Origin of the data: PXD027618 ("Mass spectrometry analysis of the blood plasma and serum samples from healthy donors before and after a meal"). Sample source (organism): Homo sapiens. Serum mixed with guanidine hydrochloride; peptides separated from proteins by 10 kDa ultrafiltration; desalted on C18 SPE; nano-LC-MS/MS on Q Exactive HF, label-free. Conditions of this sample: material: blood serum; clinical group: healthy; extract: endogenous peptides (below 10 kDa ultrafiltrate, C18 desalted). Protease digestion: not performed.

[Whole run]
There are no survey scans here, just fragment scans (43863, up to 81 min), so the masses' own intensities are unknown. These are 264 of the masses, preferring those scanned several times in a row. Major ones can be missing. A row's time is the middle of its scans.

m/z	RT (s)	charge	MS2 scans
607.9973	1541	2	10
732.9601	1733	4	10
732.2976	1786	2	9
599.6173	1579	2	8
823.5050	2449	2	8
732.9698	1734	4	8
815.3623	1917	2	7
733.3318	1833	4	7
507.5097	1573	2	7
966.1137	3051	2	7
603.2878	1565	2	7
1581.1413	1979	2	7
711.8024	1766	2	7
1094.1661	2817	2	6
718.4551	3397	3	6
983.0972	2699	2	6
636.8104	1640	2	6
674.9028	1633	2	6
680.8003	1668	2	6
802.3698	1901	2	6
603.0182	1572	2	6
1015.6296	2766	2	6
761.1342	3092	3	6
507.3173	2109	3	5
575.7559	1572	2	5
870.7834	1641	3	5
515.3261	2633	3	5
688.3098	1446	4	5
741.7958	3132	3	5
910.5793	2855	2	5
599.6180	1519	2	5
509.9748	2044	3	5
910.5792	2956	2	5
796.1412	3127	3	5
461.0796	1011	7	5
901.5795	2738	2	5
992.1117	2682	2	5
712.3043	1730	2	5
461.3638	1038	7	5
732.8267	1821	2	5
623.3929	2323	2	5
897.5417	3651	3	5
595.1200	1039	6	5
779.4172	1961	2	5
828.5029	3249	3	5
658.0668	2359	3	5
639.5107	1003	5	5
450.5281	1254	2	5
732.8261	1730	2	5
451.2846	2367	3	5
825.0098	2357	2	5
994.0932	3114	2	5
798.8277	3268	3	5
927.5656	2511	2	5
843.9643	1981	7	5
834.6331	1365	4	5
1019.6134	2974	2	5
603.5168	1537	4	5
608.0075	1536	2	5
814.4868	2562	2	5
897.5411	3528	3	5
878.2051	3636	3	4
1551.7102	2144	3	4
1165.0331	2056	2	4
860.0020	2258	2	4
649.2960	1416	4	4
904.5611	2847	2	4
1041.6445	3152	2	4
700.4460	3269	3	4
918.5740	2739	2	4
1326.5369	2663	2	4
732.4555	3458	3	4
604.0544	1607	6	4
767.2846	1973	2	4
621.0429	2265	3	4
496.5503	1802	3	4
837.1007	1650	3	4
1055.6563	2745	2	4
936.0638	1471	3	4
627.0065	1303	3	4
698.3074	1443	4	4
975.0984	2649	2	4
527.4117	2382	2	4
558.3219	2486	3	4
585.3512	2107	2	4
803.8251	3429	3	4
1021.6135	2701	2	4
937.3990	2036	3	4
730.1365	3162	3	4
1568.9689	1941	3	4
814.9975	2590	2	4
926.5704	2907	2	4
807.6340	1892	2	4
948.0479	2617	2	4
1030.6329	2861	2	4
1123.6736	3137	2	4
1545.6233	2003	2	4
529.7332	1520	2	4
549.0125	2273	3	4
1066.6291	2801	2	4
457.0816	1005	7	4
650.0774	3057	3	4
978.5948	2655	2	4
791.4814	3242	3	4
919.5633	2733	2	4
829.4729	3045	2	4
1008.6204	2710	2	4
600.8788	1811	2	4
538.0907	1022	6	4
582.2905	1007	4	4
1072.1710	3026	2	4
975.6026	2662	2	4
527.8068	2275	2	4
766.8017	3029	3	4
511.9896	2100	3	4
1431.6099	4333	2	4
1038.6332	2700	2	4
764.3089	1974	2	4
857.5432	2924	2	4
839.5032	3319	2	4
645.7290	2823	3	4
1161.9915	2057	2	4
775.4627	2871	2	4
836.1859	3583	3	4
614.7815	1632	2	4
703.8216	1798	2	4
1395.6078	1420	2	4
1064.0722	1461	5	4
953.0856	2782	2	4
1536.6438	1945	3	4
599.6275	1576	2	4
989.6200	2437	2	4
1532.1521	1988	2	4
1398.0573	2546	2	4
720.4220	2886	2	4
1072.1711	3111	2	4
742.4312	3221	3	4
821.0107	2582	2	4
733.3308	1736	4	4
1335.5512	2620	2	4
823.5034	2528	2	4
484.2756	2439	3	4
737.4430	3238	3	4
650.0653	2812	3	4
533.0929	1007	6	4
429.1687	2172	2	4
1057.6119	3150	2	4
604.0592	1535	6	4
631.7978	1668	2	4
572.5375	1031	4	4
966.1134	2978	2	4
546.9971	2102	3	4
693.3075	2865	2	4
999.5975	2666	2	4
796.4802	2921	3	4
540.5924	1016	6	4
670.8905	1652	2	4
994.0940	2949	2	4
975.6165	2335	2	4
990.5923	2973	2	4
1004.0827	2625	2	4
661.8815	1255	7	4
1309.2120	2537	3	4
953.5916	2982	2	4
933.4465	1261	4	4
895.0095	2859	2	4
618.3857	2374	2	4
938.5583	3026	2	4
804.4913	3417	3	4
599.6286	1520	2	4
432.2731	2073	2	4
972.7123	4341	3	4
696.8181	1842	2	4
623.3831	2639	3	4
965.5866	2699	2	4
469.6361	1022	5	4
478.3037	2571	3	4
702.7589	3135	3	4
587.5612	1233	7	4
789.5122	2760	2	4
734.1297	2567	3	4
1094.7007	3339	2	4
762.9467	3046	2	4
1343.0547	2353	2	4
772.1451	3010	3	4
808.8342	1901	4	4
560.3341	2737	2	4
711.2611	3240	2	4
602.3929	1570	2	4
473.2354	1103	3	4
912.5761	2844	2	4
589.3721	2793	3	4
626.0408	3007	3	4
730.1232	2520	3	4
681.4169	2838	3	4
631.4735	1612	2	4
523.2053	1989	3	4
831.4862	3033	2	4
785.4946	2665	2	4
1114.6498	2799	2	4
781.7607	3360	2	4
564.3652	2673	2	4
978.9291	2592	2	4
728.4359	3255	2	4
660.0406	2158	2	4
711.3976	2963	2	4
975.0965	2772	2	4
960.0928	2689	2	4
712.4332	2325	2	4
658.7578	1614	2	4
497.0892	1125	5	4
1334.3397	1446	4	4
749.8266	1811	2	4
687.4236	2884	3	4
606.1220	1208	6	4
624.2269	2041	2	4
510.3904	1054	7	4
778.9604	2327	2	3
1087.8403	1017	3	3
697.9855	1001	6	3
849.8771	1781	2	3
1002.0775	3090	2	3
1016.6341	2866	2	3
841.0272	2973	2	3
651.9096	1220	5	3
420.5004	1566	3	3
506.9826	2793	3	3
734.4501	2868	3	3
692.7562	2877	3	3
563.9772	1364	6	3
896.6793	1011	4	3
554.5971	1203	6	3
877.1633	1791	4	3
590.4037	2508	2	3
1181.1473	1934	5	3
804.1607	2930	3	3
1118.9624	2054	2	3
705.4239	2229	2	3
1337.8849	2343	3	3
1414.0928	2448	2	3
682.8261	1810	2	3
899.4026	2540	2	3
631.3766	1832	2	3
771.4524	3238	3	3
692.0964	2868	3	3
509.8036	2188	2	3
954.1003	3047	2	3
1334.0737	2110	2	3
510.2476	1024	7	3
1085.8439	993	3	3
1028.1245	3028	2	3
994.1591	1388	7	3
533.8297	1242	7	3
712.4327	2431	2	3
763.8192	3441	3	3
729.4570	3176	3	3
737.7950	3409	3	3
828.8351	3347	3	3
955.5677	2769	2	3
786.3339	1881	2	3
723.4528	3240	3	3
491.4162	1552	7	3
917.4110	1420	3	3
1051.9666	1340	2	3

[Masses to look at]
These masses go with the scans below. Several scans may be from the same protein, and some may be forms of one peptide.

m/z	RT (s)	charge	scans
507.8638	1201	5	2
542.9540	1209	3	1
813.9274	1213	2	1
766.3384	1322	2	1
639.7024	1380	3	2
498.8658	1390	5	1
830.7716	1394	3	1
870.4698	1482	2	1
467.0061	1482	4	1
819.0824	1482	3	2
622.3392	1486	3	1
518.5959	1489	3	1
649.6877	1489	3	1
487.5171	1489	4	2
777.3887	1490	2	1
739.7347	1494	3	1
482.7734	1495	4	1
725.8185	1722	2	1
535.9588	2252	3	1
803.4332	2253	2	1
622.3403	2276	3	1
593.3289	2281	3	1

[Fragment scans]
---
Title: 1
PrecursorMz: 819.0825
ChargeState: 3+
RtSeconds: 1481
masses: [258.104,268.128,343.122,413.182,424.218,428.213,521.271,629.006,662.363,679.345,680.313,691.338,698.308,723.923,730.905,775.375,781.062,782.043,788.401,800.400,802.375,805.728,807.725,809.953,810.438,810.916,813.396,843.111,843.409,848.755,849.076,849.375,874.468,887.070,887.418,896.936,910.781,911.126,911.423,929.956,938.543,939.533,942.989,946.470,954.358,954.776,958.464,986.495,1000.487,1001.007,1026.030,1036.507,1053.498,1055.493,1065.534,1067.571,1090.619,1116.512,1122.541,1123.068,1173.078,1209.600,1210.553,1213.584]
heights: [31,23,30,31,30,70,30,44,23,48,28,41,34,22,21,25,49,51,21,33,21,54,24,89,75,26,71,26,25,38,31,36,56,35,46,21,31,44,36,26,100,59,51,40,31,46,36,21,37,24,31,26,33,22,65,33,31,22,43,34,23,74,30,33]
Peak identities:
929.956  y(16)++
1065.534  y(19)++ +SAI
413.182  b(4)
1026.030  b(19)++
258.104  y(2)-H2O
911.423  b(10)-H2O
813.396  parent-NH3+++
Top candidate: NPNSAIFGGARPREEVVQKEQE (confidence 55%)

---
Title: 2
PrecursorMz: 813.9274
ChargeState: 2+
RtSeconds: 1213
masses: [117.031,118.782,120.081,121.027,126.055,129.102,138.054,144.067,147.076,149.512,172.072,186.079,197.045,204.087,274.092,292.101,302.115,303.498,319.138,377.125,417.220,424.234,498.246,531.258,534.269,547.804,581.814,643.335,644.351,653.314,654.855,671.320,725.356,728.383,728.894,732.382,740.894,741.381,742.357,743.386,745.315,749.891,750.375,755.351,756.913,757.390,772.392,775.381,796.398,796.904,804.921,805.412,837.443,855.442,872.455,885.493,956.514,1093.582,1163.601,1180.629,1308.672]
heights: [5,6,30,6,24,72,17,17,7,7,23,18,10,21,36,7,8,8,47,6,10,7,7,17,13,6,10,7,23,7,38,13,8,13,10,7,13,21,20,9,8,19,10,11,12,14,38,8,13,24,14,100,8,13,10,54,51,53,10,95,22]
Peak identities:
147.076  y(1) +Q
417.220  y(3) +NR
531.258  y(4) +N
644.351  y(5) +L
772.392  y(6) +Q
885.493  y(7) +L
956.514  y(8) +A
1093.582  y(9) +H
1180.629  y(10) +S
654.855  y(11)++ +K
728.383  y(12)++ +F
756.913  y(13)++ +G
172.072  b(2) +NG
319.138  b(3) +F
534.269  b(5) +KS
671.320  b(6) +H
742.357  b(7) +A
855.442  b(8) +L
740.894  b(13)++
1163.601  y(10)-NH3
581.814  y(10)-H2O++
302.115  b(3)-NH3
653.314  b(6)-H2O
837.443  b(8)-H2O
732.382  b(13)-NH3++
804.921  parent-H2O++
805.412  parent-NH3++
120.081  immonium F
Top candidate: NGFKSHALQLNNRQ (confidence 99%)

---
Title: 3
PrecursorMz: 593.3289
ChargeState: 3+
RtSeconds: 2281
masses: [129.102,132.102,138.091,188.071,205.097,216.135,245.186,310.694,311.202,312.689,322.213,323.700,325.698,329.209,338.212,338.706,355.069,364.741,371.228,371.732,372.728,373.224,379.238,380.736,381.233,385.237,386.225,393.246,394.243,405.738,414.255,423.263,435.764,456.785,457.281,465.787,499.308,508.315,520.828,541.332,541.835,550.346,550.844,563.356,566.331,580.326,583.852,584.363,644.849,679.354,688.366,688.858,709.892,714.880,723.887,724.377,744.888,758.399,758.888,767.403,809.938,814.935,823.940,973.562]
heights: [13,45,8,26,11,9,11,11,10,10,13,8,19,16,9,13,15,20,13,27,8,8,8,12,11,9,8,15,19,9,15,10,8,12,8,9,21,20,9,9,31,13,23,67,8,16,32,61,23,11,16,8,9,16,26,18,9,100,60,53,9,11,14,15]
Peak identities:
132.102  y(1) +L
245.186  y(2) +L
216.135  b(2) +SK
973.562  b(8)
580.326  b(9)++ +W
644.849  b(10)++ +E
688.366  b(11)++ +S
723.887  b(12)++ +A
767.403  b(13)++ +S
823.940  b(14)++ +L
385.237  y(4)-H2O
311.202  b(3)-H2O
679.354  b(11)-H2O++
714.880  b(12)-H2O++
758.399  b(13)-H2O++
758.888  b(13)-NH3++
814.935  b(14)-H2O++
Top candidate: SKITHRIHWESASLL (confidence 99%)

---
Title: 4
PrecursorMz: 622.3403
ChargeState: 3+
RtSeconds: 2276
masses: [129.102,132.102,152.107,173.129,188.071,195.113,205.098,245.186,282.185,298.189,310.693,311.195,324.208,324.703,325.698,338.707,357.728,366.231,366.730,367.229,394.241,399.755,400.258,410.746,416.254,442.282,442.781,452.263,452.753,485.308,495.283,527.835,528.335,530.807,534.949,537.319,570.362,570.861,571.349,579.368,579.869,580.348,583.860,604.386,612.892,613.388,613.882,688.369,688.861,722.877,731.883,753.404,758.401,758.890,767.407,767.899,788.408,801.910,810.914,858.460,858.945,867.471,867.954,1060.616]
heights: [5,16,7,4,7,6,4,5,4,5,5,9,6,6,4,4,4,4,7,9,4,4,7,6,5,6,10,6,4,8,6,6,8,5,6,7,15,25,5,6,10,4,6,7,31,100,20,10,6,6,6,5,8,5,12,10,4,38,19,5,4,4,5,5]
Compared with scan 3, this peptide measures about 87.03 Da heavier. Shared peaks include scan 3's y(1) and y(2). Moved by the same mass, divided by the ion's charge: that scan's b(8) to 1060.616 (b(9) here), b(10)++ to 688.369 (b(11)++ here), b(11)++ to 731.883 (b(12)++ here), b(12)++ to 767.407 (b(13)++ here), b(13)++ to 810.914 (b(14)++ here).
Peak identities:
132.102  y(1) +L
245.186  y(2) +L
416.254  b(4)
1060.616  b(9)
530.807  b(9)++
688.369  b(11)++ +WE
731.883  b(12)++ +S
767.407  b(13)++ +A
810.914  b(14)++ +S
867.471  b(15)++ +L
722.877  b(12)-H2O++
758.401  b(13)-H2O++
758.890  b(13)-NH3++
801.910  b(14)-H2O++
858.460  b(15)-H2O++
858.945  b(15)-NH3++
Top candidate: SSKITHRIHWESASLL (confidence 90%)

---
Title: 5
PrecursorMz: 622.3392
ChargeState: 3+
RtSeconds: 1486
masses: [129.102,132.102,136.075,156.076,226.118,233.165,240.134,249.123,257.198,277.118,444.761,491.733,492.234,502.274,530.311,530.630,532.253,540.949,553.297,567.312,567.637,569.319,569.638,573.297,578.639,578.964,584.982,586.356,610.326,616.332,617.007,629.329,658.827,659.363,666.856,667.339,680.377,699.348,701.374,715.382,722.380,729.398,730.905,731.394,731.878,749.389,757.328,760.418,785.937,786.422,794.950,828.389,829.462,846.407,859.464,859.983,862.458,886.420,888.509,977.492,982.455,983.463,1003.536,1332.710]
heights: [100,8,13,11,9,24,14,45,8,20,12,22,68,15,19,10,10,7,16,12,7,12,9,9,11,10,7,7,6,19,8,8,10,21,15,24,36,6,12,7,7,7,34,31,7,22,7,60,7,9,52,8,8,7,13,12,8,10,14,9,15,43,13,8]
Peak identities:
132.102  y(1) +L
659.363  y(5)
760.418  y(6) +T
888.509  y(7) +K
444.761  y(7)++
1003.536  y(8) +D
502.274  y(8)++
1332.710  y(11) +SLE
666.856  y(11)++
730.905  y(12)++ +K
794.950  y(13)++ +K
859.464  y(14)++ +E
277.118  b(2) +FE
862.458  b(7)
977.492  b(8) +D
553.297  b(9)++ +K
722.380  y(12)-NH3++
785.937  y(13)-H2O++
786.422  y(13)-NH3++
249.123  a(2)
616.332  parent-H2O+++
Top candidate: FEKKSLEDKTERELL (confidence 99%)

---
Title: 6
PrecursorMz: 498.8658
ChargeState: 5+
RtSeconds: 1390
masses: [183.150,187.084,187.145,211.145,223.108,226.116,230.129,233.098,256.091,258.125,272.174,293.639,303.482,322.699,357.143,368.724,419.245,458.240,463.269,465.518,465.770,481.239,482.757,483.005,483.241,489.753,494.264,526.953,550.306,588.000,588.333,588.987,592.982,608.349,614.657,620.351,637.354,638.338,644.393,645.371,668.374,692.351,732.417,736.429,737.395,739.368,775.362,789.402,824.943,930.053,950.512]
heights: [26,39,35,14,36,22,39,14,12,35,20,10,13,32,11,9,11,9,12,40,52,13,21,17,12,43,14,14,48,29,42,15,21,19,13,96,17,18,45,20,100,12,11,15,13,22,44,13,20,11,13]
Peak identities:
272.174  y(2) +PR
419.245  y(3) +F
644.393  y(5) +PK
322.699  y(5)++
668.374  y(12)++
732.417  y(13)++ +K
824.943  y(15)++ +AN
550.306  y(15)+++
588.000  y(16)+++ +L
620.351  y(17)+++ +P
258.125  b(2) +AW
230.129  a(2)
588.333  y(16)+++ 13C
Top candidate: AWGESTPLANKPGKQSGHPKFPR (confidence 90%)

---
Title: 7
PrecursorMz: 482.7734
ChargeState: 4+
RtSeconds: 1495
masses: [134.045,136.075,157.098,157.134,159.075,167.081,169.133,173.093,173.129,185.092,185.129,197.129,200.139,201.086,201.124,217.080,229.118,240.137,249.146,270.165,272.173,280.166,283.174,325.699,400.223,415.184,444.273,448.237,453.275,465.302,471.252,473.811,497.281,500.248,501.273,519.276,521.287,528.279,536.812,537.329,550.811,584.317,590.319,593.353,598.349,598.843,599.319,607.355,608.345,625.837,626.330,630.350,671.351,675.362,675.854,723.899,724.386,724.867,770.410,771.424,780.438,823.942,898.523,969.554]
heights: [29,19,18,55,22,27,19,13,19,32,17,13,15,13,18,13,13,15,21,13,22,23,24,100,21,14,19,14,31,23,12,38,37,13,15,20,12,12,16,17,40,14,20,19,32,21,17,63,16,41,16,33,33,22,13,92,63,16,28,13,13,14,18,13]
Peak identities:
272.173  y(2) +PR
400.223  y(3) +Q
497.281  y(4) +P
249.146  y(4)++
584.317  y(5) +S
671.351  y(6) +S
770.410  y(7) +V
898.523  y(8) +K
969.554  y(9) +A
625.837  y(12)++ +GSH
675.362  y(13)++ +V
723.899  y(14)++ +P
780.438  y(15)++ +L
823.942  y(16)++ +S
185.129  b(2) +AL
771.424  y(15)-H2O++
157.134  a(2)
Top candidate: ALPSLPVGSHAKVSSPQPR (confidence 99%)

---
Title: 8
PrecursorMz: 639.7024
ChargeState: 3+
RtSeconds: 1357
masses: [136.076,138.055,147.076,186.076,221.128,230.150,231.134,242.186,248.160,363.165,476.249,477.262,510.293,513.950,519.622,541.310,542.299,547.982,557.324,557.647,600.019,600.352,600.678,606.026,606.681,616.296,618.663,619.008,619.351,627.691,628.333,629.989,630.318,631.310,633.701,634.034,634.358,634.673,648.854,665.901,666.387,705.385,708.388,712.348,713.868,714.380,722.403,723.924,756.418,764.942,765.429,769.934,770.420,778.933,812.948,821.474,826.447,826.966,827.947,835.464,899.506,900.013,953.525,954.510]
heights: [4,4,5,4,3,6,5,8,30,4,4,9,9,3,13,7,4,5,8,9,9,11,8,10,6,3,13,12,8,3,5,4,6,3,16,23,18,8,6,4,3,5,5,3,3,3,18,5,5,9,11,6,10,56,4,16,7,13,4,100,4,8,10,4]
Peak identities:
248.160  y(2) +KT
712.348  b(7)
953.525  b(9) +LK
477.262  b(9)++
541.310  b(10)++ +K
648.854  b(12)++ +SQ
722.403  b(13)++ +F
778.933  b(14)++ +L
835.464  b(15)++ +I
899.506  b(16)++ +K
230.150  y(2)-H2O
231.134  y(2)-NH3
713.868  b(13)-NH3++
769.934  b(14)-H2O++
770.420  b(14)-NH3++
826.966  b(15)-NH3++
633.701  parent-H2O+++
634.034  parent-NH3+++
242.186  int(LK)
363.165  int(SQF)
476.249  int(SQFL)
900.013  b(16)++ 13C
Top candidate: [-17.0265]-QDGGKSRLKKSQFLIKT (confidence 99%)

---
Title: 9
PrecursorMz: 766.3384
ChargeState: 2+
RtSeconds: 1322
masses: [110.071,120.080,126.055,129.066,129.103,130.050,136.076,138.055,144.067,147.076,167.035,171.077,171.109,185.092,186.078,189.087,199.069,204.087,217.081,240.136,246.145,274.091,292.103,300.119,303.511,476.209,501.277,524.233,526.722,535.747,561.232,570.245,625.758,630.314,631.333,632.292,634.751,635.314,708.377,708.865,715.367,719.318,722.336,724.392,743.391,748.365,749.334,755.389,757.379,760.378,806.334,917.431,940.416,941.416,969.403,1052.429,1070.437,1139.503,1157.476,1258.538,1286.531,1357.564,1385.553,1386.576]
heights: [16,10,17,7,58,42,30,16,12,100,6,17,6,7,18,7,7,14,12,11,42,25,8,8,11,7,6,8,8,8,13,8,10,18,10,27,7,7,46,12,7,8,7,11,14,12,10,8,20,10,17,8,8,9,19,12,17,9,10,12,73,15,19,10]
Peak identities:
147.076  y(1) +Q
246.145  y(2) +V
632.292  b(6)
719.318  b(7) +S
806.334  b(8) +S
969.403  b(9) +Y
1070.437  b(10) +T
1157.476  b(11) +S
1286.531  b(12) +E
129.066  y(1)-H2O
130.050  y(1)-NH3
476.209  b(9)-H2O++
1052.429  b(10)-H2O
526.722  b(10)-H2O++
570.245  b(11)-H2O++
941.416  a(9)
1258.538  a(12)
136.076  immonium Y
Top candidate: GRTMADSSYTSEVQ (confidence 99%)

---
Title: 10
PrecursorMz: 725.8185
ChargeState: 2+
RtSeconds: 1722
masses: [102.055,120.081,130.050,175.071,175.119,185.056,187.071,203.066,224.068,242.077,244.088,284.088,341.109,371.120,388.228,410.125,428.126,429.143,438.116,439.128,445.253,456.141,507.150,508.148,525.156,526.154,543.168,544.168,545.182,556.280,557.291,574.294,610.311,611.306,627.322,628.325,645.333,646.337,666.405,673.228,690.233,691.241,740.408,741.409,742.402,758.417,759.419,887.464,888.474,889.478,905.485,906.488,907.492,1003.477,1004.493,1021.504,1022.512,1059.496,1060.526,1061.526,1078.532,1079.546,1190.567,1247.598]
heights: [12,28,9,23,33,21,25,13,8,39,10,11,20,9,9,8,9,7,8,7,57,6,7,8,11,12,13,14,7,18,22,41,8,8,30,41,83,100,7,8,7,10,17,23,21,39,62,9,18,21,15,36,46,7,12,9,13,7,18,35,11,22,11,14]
Peak identities:
175.119  y(1) +R
203.066  b(2) +SD
690.233  b(6)
185.056  b(2)-H2O
543.168  b(5)-H2O
175.071  a(2)
102.055  immonium E
Top candidate: SDQDDEIEKTDR (confidence 90%)

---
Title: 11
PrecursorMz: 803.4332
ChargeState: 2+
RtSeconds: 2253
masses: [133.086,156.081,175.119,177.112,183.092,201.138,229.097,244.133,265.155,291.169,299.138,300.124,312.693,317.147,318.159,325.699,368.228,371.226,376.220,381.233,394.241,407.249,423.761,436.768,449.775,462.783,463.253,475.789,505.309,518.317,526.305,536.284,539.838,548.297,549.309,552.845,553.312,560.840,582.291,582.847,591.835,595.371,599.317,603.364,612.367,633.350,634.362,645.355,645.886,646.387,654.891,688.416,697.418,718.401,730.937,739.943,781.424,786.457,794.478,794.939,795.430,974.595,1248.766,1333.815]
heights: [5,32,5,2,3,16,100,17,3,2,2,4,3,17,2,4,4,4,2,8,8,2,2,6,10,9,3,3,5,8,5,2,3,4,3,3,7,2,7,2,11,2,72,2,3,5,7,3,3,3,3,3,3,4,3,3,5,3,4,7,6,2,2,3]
Peak identities:
175.119  y(1) +R
646.387  y(6)
645.355  b(5)
Top candidate: THRIHWESASLLR (confidence 90%)

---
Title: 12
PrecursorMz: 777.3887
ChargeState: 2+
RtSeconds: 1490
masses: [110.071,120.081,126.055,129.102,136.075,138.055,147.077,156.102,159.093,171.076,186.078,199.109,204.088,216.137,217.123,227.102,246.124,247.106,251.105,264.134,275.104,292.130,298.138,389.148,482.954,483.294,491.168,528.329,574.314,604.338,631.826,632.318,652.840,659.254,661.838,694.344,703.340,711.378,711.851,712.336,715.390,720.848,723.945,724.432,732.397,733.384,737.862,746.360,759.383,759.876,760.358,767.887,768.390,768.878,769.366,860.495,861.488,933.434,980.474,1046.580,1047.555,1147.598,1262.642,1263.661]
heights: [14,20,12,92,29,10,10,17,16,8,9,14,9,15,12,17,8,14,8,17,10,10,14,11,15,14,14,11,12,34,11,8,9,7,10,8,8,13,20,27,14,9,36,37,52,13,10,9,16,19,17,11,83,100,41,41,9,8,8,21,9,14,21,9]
Peak identities:
604.338  y(5)
732.397  y(6) +Q
860.495  y(7) +K
1046.580  y(8) +W
574.314  y(9)++ +T
1262.642  y(10) +D
631.826  y(10)++
292.130  b(2) +QY
711.851  b(11)++
275.104  b(2)-NH3
389.148  b(3)-H2O
491.168  b(4)-NH3
703.340  b(11)-NH3++
264.134  a(2)
768.390  parent-H2O++
768.878  parent-NH3++
136.075  immonium Y
159.093  immonium W
Top candidate: QYDTWKQSTQRL (confidence 99%)

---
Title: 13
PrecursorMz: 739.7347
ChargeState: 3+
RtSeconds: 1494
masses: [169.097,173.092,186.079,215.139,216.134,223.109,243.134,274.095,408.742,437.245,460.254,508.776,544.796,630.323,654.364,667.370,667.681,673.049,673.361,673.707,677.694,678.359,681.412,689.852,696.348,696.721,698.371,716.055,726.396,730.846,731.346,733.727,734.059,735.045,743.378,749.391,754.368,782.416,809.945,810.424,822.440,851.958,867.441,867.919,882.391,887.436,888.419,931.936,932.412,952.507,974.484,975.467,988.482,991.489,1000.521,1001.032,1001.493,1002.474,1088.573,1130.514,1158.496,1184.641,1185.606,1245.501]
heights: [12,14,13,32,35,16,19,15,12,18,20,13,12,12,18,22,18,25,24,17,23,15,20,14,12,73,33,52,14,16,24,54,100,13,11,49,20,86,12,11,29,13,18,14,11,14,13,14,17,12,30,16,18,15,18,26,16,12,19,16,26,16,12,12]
Peak identities:
991.489  y(10)
698.371  y(14)++
782.416  y(16)++ +PA
822.440  b(8)
460.254  b(9)++ +P
508.776  b(10)++ +P
169.097  y(2)-H2O
887.436  y(9)-NH3
974.484  y(10)-NH3
689.852  y(14)-NH3++
851.958  y(17)-NH3++
1000.521  y(20)-NH3++
173.092  a(2)
733.727  parent-H2O+++
734.059  parent-NH3+++
Top candidate: EAPSLRPAPPPISGGGYRARPA (confidence 60%)

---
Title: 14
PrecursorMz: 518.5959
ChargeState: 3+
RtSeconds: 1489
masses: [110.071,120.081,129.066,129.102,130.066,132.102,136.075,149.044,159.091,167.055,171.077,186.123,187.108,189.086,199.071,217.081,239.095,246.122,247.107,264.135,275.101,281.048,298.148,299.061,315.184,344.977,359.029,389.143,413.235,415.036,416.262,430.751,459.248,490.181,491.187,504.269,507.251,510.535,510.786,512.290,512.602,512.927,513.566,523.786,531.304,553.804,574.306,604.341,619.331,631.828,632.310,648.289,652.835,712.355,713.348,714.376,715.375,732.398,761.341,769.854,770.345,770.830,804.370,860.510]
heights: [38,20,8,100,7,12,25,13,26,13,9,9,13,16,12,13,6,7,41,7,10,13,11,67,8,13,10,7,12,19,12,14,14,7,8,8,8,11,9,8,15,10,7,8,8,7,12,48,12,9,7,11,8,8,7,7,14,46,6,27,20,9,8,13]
The same neutral mass as scan 12, at another charge and at about the same time. Recurring here: scan 12's y(5), y(6) and y(10)++.
Peak identities:
132.102  y(1) +L
416.262  y(3) +QR
604.341  y(5) +ST
732.398  y(6) +Q
430.751  y(7)++ +K
523.786  y(8)++ +W
631.828  y(10)++ +DT
715.375  y(6)-NH3
275.101  b(2)-NH3
389.143  b(3)-H2O
804.370  b(6)-H2O
264.135  a(2)
136.075  immonium Y
159.091  immonium W
Top candidate: QYDTWKQSTQRL (confidence 99%)

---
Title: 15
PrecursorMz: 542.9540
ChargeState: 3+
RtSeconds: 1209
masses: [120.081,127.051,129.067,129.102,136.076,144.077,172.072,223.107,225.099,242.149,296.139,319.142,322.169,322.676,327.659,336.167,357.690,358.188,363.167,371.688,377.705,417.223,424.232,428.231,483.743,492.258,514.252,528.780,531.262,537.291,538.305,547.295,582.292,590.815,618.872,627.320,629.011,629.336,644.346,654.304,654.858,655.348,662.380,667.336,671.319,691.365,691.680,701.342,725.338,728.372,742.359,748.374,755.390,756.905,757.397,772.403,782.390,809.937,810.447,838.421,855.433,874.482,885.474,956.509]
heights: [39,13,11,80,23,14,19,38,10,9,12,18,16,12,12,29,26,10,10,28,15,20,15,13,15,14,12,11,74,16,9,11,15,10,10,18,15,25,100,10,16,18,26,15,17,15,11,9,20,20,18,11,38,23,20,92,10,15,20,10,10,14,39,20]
The same neutral mass as scan 2, at another charge and at about the same time. Shared peaks include scan 2's y(3), y(4), y(5), y(6), y(7), y(8), y(11)++ and y(13)++.
Peak identities:
417.223  y(3) +NRQ
531.262  y(4) +N
644.346  y(5) +L
322.676  y(5)++
772.403  y(6) +Q
885.474  y(7) +L
956.509  y(8) +A
547.295  y(9)++ +H
590.815  y(10)++ +S
654.858  y(11)++ +K
756.905  y(13)++ +GF
172.072  b(2) +NG
319.142  b(3) +F
671.319  b(6) +KSH
336.167  b(6)++
742.359  b(7) +A
371.688  b(7)++
855.433  b(8) +L
428.231  b(8)++
492.258  b(9)++ +Q
129.067  y(1)-H2O
627.320  y(5)-NH3
755.390  y(6)-NH3
582.292  y(10)-NH3++
654.304  b(6)-NH3
327.659  b(6)-NH3++
725.338  b(7)-NH3
363.167  b(7)-NH3++
838.421  b(8)-NH3
483.743  b(9)-NH3++
144.077  a(2)
225.099  int(SH)
242.149  int(LQ)
424.232  int(KSHA)
120.081  immonium F
Top candidate: NGFKSHALQLNNRQ (confidence 99%)

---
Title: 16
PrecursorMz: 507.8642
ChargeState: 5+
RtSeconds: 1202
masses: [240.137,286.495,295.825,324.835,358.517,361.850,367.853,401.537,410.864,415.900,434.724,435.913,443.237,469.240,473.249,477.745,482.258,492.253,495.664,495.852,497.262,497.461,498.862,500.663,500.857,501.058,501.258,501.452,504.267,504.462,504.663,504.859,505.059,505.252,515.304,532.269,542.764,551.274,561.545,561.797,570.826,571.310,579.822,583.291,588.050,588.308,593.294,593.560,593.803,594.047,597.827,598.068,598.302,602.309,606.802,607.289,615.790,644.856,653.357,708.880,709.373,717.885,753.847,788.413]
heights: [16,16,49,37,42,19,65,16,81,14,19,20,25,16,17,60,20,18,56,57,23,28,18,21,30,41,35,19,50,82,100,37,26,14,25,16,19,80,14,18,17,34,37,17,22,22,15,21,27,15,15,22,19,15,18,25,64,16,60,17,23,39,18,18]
Peak identities:
532.269  y(4)
788.413  y(6) +KQ
515.304  y(8)++ +KL
579.822  y(9)++ +E
653.357  y(10)++ +F
435.913  y(10)+++
717.885  y(11)++ +E
443.237  b(7)++
295.825  b(7)+++
324.835  b(8)+++ +S
551.274  b(9)++ +E
367.853  b(9)+++
615.790  b(10)++ +E
410.864  b(10)+++
753.847  b(12)++ +FE
583.291  b(14)+++ +KL
570.826  y(9)-H2O++
571.310  y(9)-NH3++
644.856  y(10)-NH3++
708.880  y(11)-H2O++
709.373  y(11)-NH3++
434.724  b(7)-NH3++
477.745  b(8)-H2O++
542.764  b(9)-NH3++
504.267  parent-H2O^5
504.462  parent-NH3^5
504.663  parent-NH3^5 13C
504.859  parent-NH3^5 13C2
505.059  parent-NH3^5 13C3
Top candidate: RRRGETESEEFEKLKQKQQE (confidence 90%)

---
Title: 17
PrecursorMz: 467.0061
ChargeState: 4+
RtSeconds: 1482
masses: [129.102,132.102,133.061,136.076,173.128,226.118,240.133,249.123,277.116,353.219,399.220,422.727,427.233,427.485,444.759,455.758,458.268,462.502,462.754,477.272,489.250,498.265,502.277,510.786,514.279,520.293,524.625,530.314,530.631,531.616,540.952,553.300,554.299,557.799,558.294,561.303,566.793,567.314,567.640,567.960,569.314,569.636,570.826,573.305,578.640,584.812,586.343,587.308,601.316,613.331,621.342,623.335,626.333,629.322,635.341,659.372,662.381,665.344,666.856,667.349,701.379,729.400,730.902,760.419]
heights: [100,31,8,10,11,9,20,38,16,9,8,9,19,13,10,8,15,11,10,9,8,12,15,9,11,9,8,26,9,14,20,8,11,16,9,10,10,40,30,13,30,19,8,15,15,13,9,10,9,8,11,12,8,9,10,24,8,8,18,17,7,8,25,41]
Same neutral mass as scan 5, in a different charge state and at about the same time. Shared peaks include that scan's b(9)++, y(1), y(5), y(6), y(7)++, y(8)++, y(11)++ and y(12)++.
Peak identities:
132.102  y(1) +L
659.372  y(5)
760.419  y(6) +T
444.759  y(7)++ +K
502.277  y(8)++ +D
566.793  y(9)++ +E
623.335  y(10)++ +L
666.856  y(11)++ +S
730.902  y(12)++ +K
573.305  y(14)+++ +EK
277.116  b(2) +FE
489.250  b(8)++
553.300  b(9)++ +K
540.952  b(13)+++
578.640  b(14)+++ +L
557.799  y(9)-H2O++
558.294  y(9)-NH3++
422.727  b(7)-H2O++
249.123  a(2)
462.502  parent-H2O++++
462.754  parent-NH3++++
Top candidate: FEKKSLEDKTERELL (confidence 99%)

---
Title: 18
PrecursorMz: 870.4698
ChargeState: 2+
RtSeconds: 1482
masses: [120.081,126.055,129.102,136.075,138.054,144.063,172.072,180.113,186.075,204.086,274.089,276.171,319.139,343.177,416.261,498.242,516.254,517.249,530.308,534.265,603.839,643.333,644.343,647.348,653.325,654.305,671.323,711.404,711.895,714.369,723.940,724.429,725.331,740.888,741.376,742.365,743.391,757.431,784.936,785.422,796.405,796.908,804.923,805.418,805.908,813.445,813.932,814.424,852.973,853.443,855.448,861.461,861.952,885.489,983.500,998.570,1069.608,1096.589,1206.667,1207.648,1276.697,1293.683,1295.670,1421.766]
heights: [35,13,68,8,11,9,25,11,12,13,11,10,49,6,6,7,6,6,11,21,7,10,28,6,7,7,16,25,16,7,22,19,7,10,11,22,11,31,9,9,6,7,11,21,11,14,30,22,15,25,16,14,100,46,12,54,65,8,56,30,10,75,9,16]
Relative to scan 2, the neutral mass is about 113.08 Da heavier. The peaks in common include scan 2's b(2), b(3), b(5), b(6), b(7), b(8) and b(13)++. Shifted by that mass: scan 2's y(3) to 530.308 (y(4) here), y(4) to 644.343 (y(5) here), y(5) to 757.431 (y(6) here), y(6) to 885.489 (y(7) here), y(7) to 998.570 (y(8) here).
Peak identities:
416.261  y(3) +RQI
530.308  y(4) +N
644.343  y(5) +N
757.431  y(6) +L
885.489  y(7) +Q
998.570  y(8) +L
1069.608  y(9) +A
1206.667  y(10) +H
603.839  y(10)++
1293.683  y(11) +S
647.348  y(11)++
711.404  y(12)++ +K
784.936  y(13)++ +F
813.445  y(14)++ +G
172.072  b(2) +NG
319.139  b(3) +F
534.265  b(5) +KS
671.323  b(6) +H
742.365  b(7) +A
855.448  b(8) +L
983.500  b(9) +Q
1096.589  b(10) +L
740.888  b(13)++ +NNR
804.923  b(14)++ +Q
516.254  b(5)-H2O
654.305  b(6)-NH3
725.331  b(7)-NH3
796.405  b(14)-NH3++
643.333  a(6)
714.369  a(7)
861.461  parent-H2O++
861.952  parent-NH3++
276.171  int(FK)
120.081  immonium F
796.908  b(14)-NH3++ 13C
805.418  b(14)++ 13C
Top candidate: NGFKSHALQLNNRQI (confidence 99%)

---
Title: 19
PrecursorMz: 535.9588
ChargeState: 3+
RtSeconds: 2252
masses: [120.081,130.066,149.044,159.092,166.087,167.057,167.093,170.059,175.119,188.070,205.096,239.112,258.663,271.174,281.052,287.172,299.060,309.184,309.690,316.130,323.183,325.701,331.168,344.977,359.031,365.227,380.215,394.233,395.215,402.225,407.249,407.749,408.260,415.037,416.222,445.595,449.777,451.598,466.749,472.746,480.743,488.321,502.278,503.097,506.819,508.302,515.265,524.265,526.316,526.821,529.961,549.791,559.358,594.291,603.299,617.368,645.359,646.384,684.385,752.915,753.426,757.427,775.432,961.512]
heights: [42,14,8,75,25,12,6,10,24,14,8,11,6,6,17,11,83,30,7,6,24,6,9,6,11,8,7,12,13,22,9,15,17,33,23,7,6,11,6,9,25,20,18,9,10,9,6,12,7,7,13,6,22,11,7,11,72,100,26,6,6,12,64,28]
Same neutral mass as scan 11, in a different charge state and at about the same time. The peaks in common include that scan's b(5), y(1) and y(6).
Peak identities:
175.119  y(1) +R
488.321  y(4) +SLL
559.358  y(5) +A
646.384  y(6) +S
775.432  y(7) +E
961.512  y(8) +W
549.791  y(9)++ +H
684.385  y(11)++ +RI
752.915  y(12)++ +H
502.278  y(12)+++
239.112  b(2) +TH
395.215  b(3) +R
508.302  b(4) +I
645.359  b(5) +H
323.183  b(5)++
416.222  b(6)++ +W
480.743  b(7)++ +E
524.265  b(8)++ +S
603.299  b(10)++ +AS
271.174  y(2)-NH3
757.427  y(7)-H2O
472.746  y(8)-NH3++
594.291  b(10)-H2O++
617.368  a(5)
529.961  parent-H2O+++
316.130  int(WE)
407.249  int(HRI)
159.092  immonium W
Top candidate: THRIHWESASLLR (confidence 99%)

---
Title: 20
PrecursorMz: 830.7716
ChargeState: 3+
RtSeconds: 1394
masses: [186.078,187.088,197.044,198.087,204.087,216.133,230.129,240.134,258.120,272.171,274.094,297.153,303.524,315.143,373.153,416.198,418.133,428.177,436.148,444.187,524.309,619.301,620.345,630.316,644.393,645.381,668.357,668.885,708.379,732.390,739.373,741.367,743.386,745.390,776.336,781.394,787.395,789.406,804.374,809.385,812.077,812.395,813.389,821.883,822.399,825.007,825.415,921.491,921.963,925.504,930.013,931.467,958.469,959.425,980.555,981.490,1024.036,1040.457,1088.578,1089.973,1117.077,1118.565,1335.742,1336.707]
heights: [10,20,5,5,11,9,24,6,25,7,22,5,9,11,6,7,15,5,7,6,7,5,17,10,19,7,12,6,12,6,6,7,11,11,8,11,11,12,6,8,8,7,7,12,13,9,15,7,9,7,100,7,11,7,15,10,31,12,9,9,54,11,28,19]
The same neutral mass as scan 6, in a different charge state and at about the same time. The peaks in common include that scan's b(2), y(2) and y(5).
Peak identities:
272.171  y(2) +PR
644.393  y(5) +PKF
925.504  y(8) +SGH
1335.742  y(12)
668.357  y(12)++
930.013  y(17)++
980.555  y(18)++ +T
1088.578  y(20)++ +ES
1117.077  y(21)++ +G
258.120  b(2) +AW
315.143  b(3) +G
444.187  b(4) +E
230.129  a(2)
Top candidate: AWGESTPLANKPGKQSGHPKFPR (confidence 90%)

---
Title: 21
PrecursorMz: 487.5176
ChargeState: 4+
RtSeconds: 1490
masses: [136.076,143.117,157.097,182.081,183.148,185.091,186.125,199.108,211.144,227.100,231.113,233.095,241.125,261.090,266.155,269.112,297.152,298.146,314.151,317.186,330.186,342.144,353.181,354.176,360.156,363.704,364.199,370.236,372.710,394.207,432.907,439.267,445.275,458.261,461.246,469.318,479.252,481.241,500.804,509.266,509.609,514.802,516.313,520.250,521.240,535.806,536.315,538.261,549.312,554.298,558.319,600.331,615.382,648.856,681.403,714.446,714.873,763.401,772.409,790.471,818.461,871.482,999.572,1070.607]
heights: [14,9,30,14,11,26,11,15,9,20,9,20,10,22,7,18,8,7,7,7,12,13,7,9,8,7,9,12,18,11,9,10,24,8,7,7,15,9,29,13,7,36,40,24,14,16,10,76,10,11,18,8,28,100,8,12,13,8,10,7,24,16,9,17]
Peak identities:
182.081  y(1) +Y
269.112  y(2) +S
479.252  y(4) +PL
772.409  y(6) +RH
871.482  y(7) +V
999.572  y(8) +K
1070.607  y(9) +A
535.806  y(9)++
600.331  y(10)++ +E
648.856  y(11)++ +P
432.907  y(11)+++
185.091  b(2) +SP
353.181  b(4) +PA
481.241  b(5) +Q
538.261  b(6) +G
520.250  b(6)-H2O
521.240  b(6)-NH3
157.097  a(2)
183.148  int(IP-CO)
211.144  int(IP)
354.176  int(PAQG)
394.207  int(PPAQ)
681.403  int(PEAKVR)
136.076  immonium Y
Top candidate: SPPAQGIPEAKVRHPLSY (confidence 99%)

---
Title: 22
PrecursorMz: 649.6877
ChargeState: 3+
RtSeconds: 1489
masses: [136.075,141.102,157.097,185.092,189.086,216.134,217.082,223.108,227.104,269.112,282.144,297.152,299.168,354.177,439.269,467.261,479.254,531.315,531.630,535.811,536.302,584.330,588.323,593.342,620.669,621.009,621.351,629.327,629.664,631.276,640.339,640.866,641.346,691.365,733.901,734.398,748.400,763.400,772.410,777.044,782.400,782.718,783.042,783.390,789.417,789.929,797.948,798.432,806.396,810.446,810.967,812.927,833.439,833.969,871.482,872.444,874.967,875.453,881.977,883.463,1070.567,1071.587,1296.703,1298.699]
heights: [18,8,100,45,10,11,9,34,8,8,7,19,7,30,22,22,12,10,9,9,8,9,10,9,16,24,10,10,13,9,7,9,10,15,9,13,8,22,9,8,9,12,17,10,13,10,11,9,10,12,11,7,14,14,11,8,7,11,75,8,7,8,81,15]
The same neutral mass as scan 21, in a different charge state and at about the same time. The peaks in common include scan 21's b(2), y(2), y(4), y(6), y(7) and y(9)++.
Peak identities:
269.112  y(2) +SY
479.254  y(4) +PL
772.410  y(6) +RH
871.482  y(7) +V
535.811  y(9)++ +AK
1296.703  y(11) +PE
733.901  y(13)++ +GI
797.948  y(14)++ +Q
881.977  y(16)++ +PA
185.092  b(2) +SP
282.144  b(3) +P
748.400  b(8)
588.323  b(12)++
640.339  y(11)-NH3++
789.417  y(14)-NH3++
874.967  b(17)-NH3++
157.097  a(2)
227.104  int(PE)
299.168  int(QGI)
354.177  int(PAQG)
467.261  int(PAQGI)
136.075  immonium Y
734.398  y(13)++ 13C
Top candidate: SPPAQGIPEAKVRHPLSY (confidence 99%)

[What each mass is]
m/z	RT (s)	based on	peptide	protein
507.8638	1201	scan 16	RRRGETESEEFEKLKQKQQE	CALD1
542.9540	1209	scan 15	NGFKSHALQLNNRQ	C4A (or a close relative)
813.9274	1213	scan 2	NGFKSHALQLNNRQ	C4A (or a close relative)
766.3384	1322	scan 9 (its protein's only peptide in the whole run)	GRTMADSSYTSEVQ	FERMT3 (rests on one peptide)
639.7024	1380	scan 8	[-17.0265]-QDGGKSRLKKSQFLIKT	F5
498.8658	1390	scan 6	AWGESTPLANKPGKQSGHPKFPR	F5
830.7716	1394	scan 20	AWGESTPLANKPGKQSGHPKFPR	F5
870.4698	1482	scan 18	NGFKSHALQLNNRQI	C4A (or a close relative)
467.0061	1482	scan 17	FEKKSLEDKTERELL	F2
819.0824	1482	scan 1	NPNSAIFGGARPREEVVQKEQE (uncertain)	EIF4H, if the peptide is right
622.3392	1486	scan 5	FEKKSLEDKTERELL	F2
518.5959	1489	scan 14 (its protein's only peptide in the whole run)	QYDTWKQSTQRL	IGF2 (rests on one peptide)
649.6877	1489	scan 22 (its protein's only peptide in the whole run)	SPPAQGIPEAKVRHPLSY	VSIR (rests on one peptide)
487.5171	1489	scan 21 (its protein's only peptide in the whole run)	SPPAQGIPEAKVRHPLSY	VSIR (rests on one peptide)
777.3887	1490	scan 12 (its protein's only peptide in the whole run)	QYDTWKQSTQRL	IGF2 (rests on one peptide)
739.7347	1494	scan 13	EAPSLRPAPPPISGGGYRARPA (uncertain)	FGB, if the peptide is right
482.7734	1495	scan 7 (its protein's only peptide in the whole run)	ALPSLPVGSHAKVSSPQPR	GIP (rests on one peptide)
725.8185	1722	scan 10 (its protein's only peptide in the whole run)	SDQDDEIEKTDR	ANK3 (rests on one peptide)
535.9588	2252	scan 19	THRIHWESASLLR	C3
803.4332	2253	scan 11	THRIHWESASLLR	C3
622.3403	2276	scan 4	SSKITHRIHWESASLL	C3
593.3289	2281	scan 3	SKITHRIHWESASLL	C3

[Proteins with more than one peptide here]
- Scans 2, 15 and 18: 2 peptides of Complement C4-A (C4A, P0C0L4). These scans cover residues 1337-1351 of its 1744 residues. Each could also come from a close relative.
- Scans 3, 4, 11 and 19: 3 peptides of Complement C3 (C3, P01024). These scans cover residues 1304-1320 of its 1663 residues.
- Scans 6, 8 and 20: 2 peptides of Coagulation factor V (F5, P12259). These scans cover residues 981-1003 and 1013-1029 of its 2224 residues.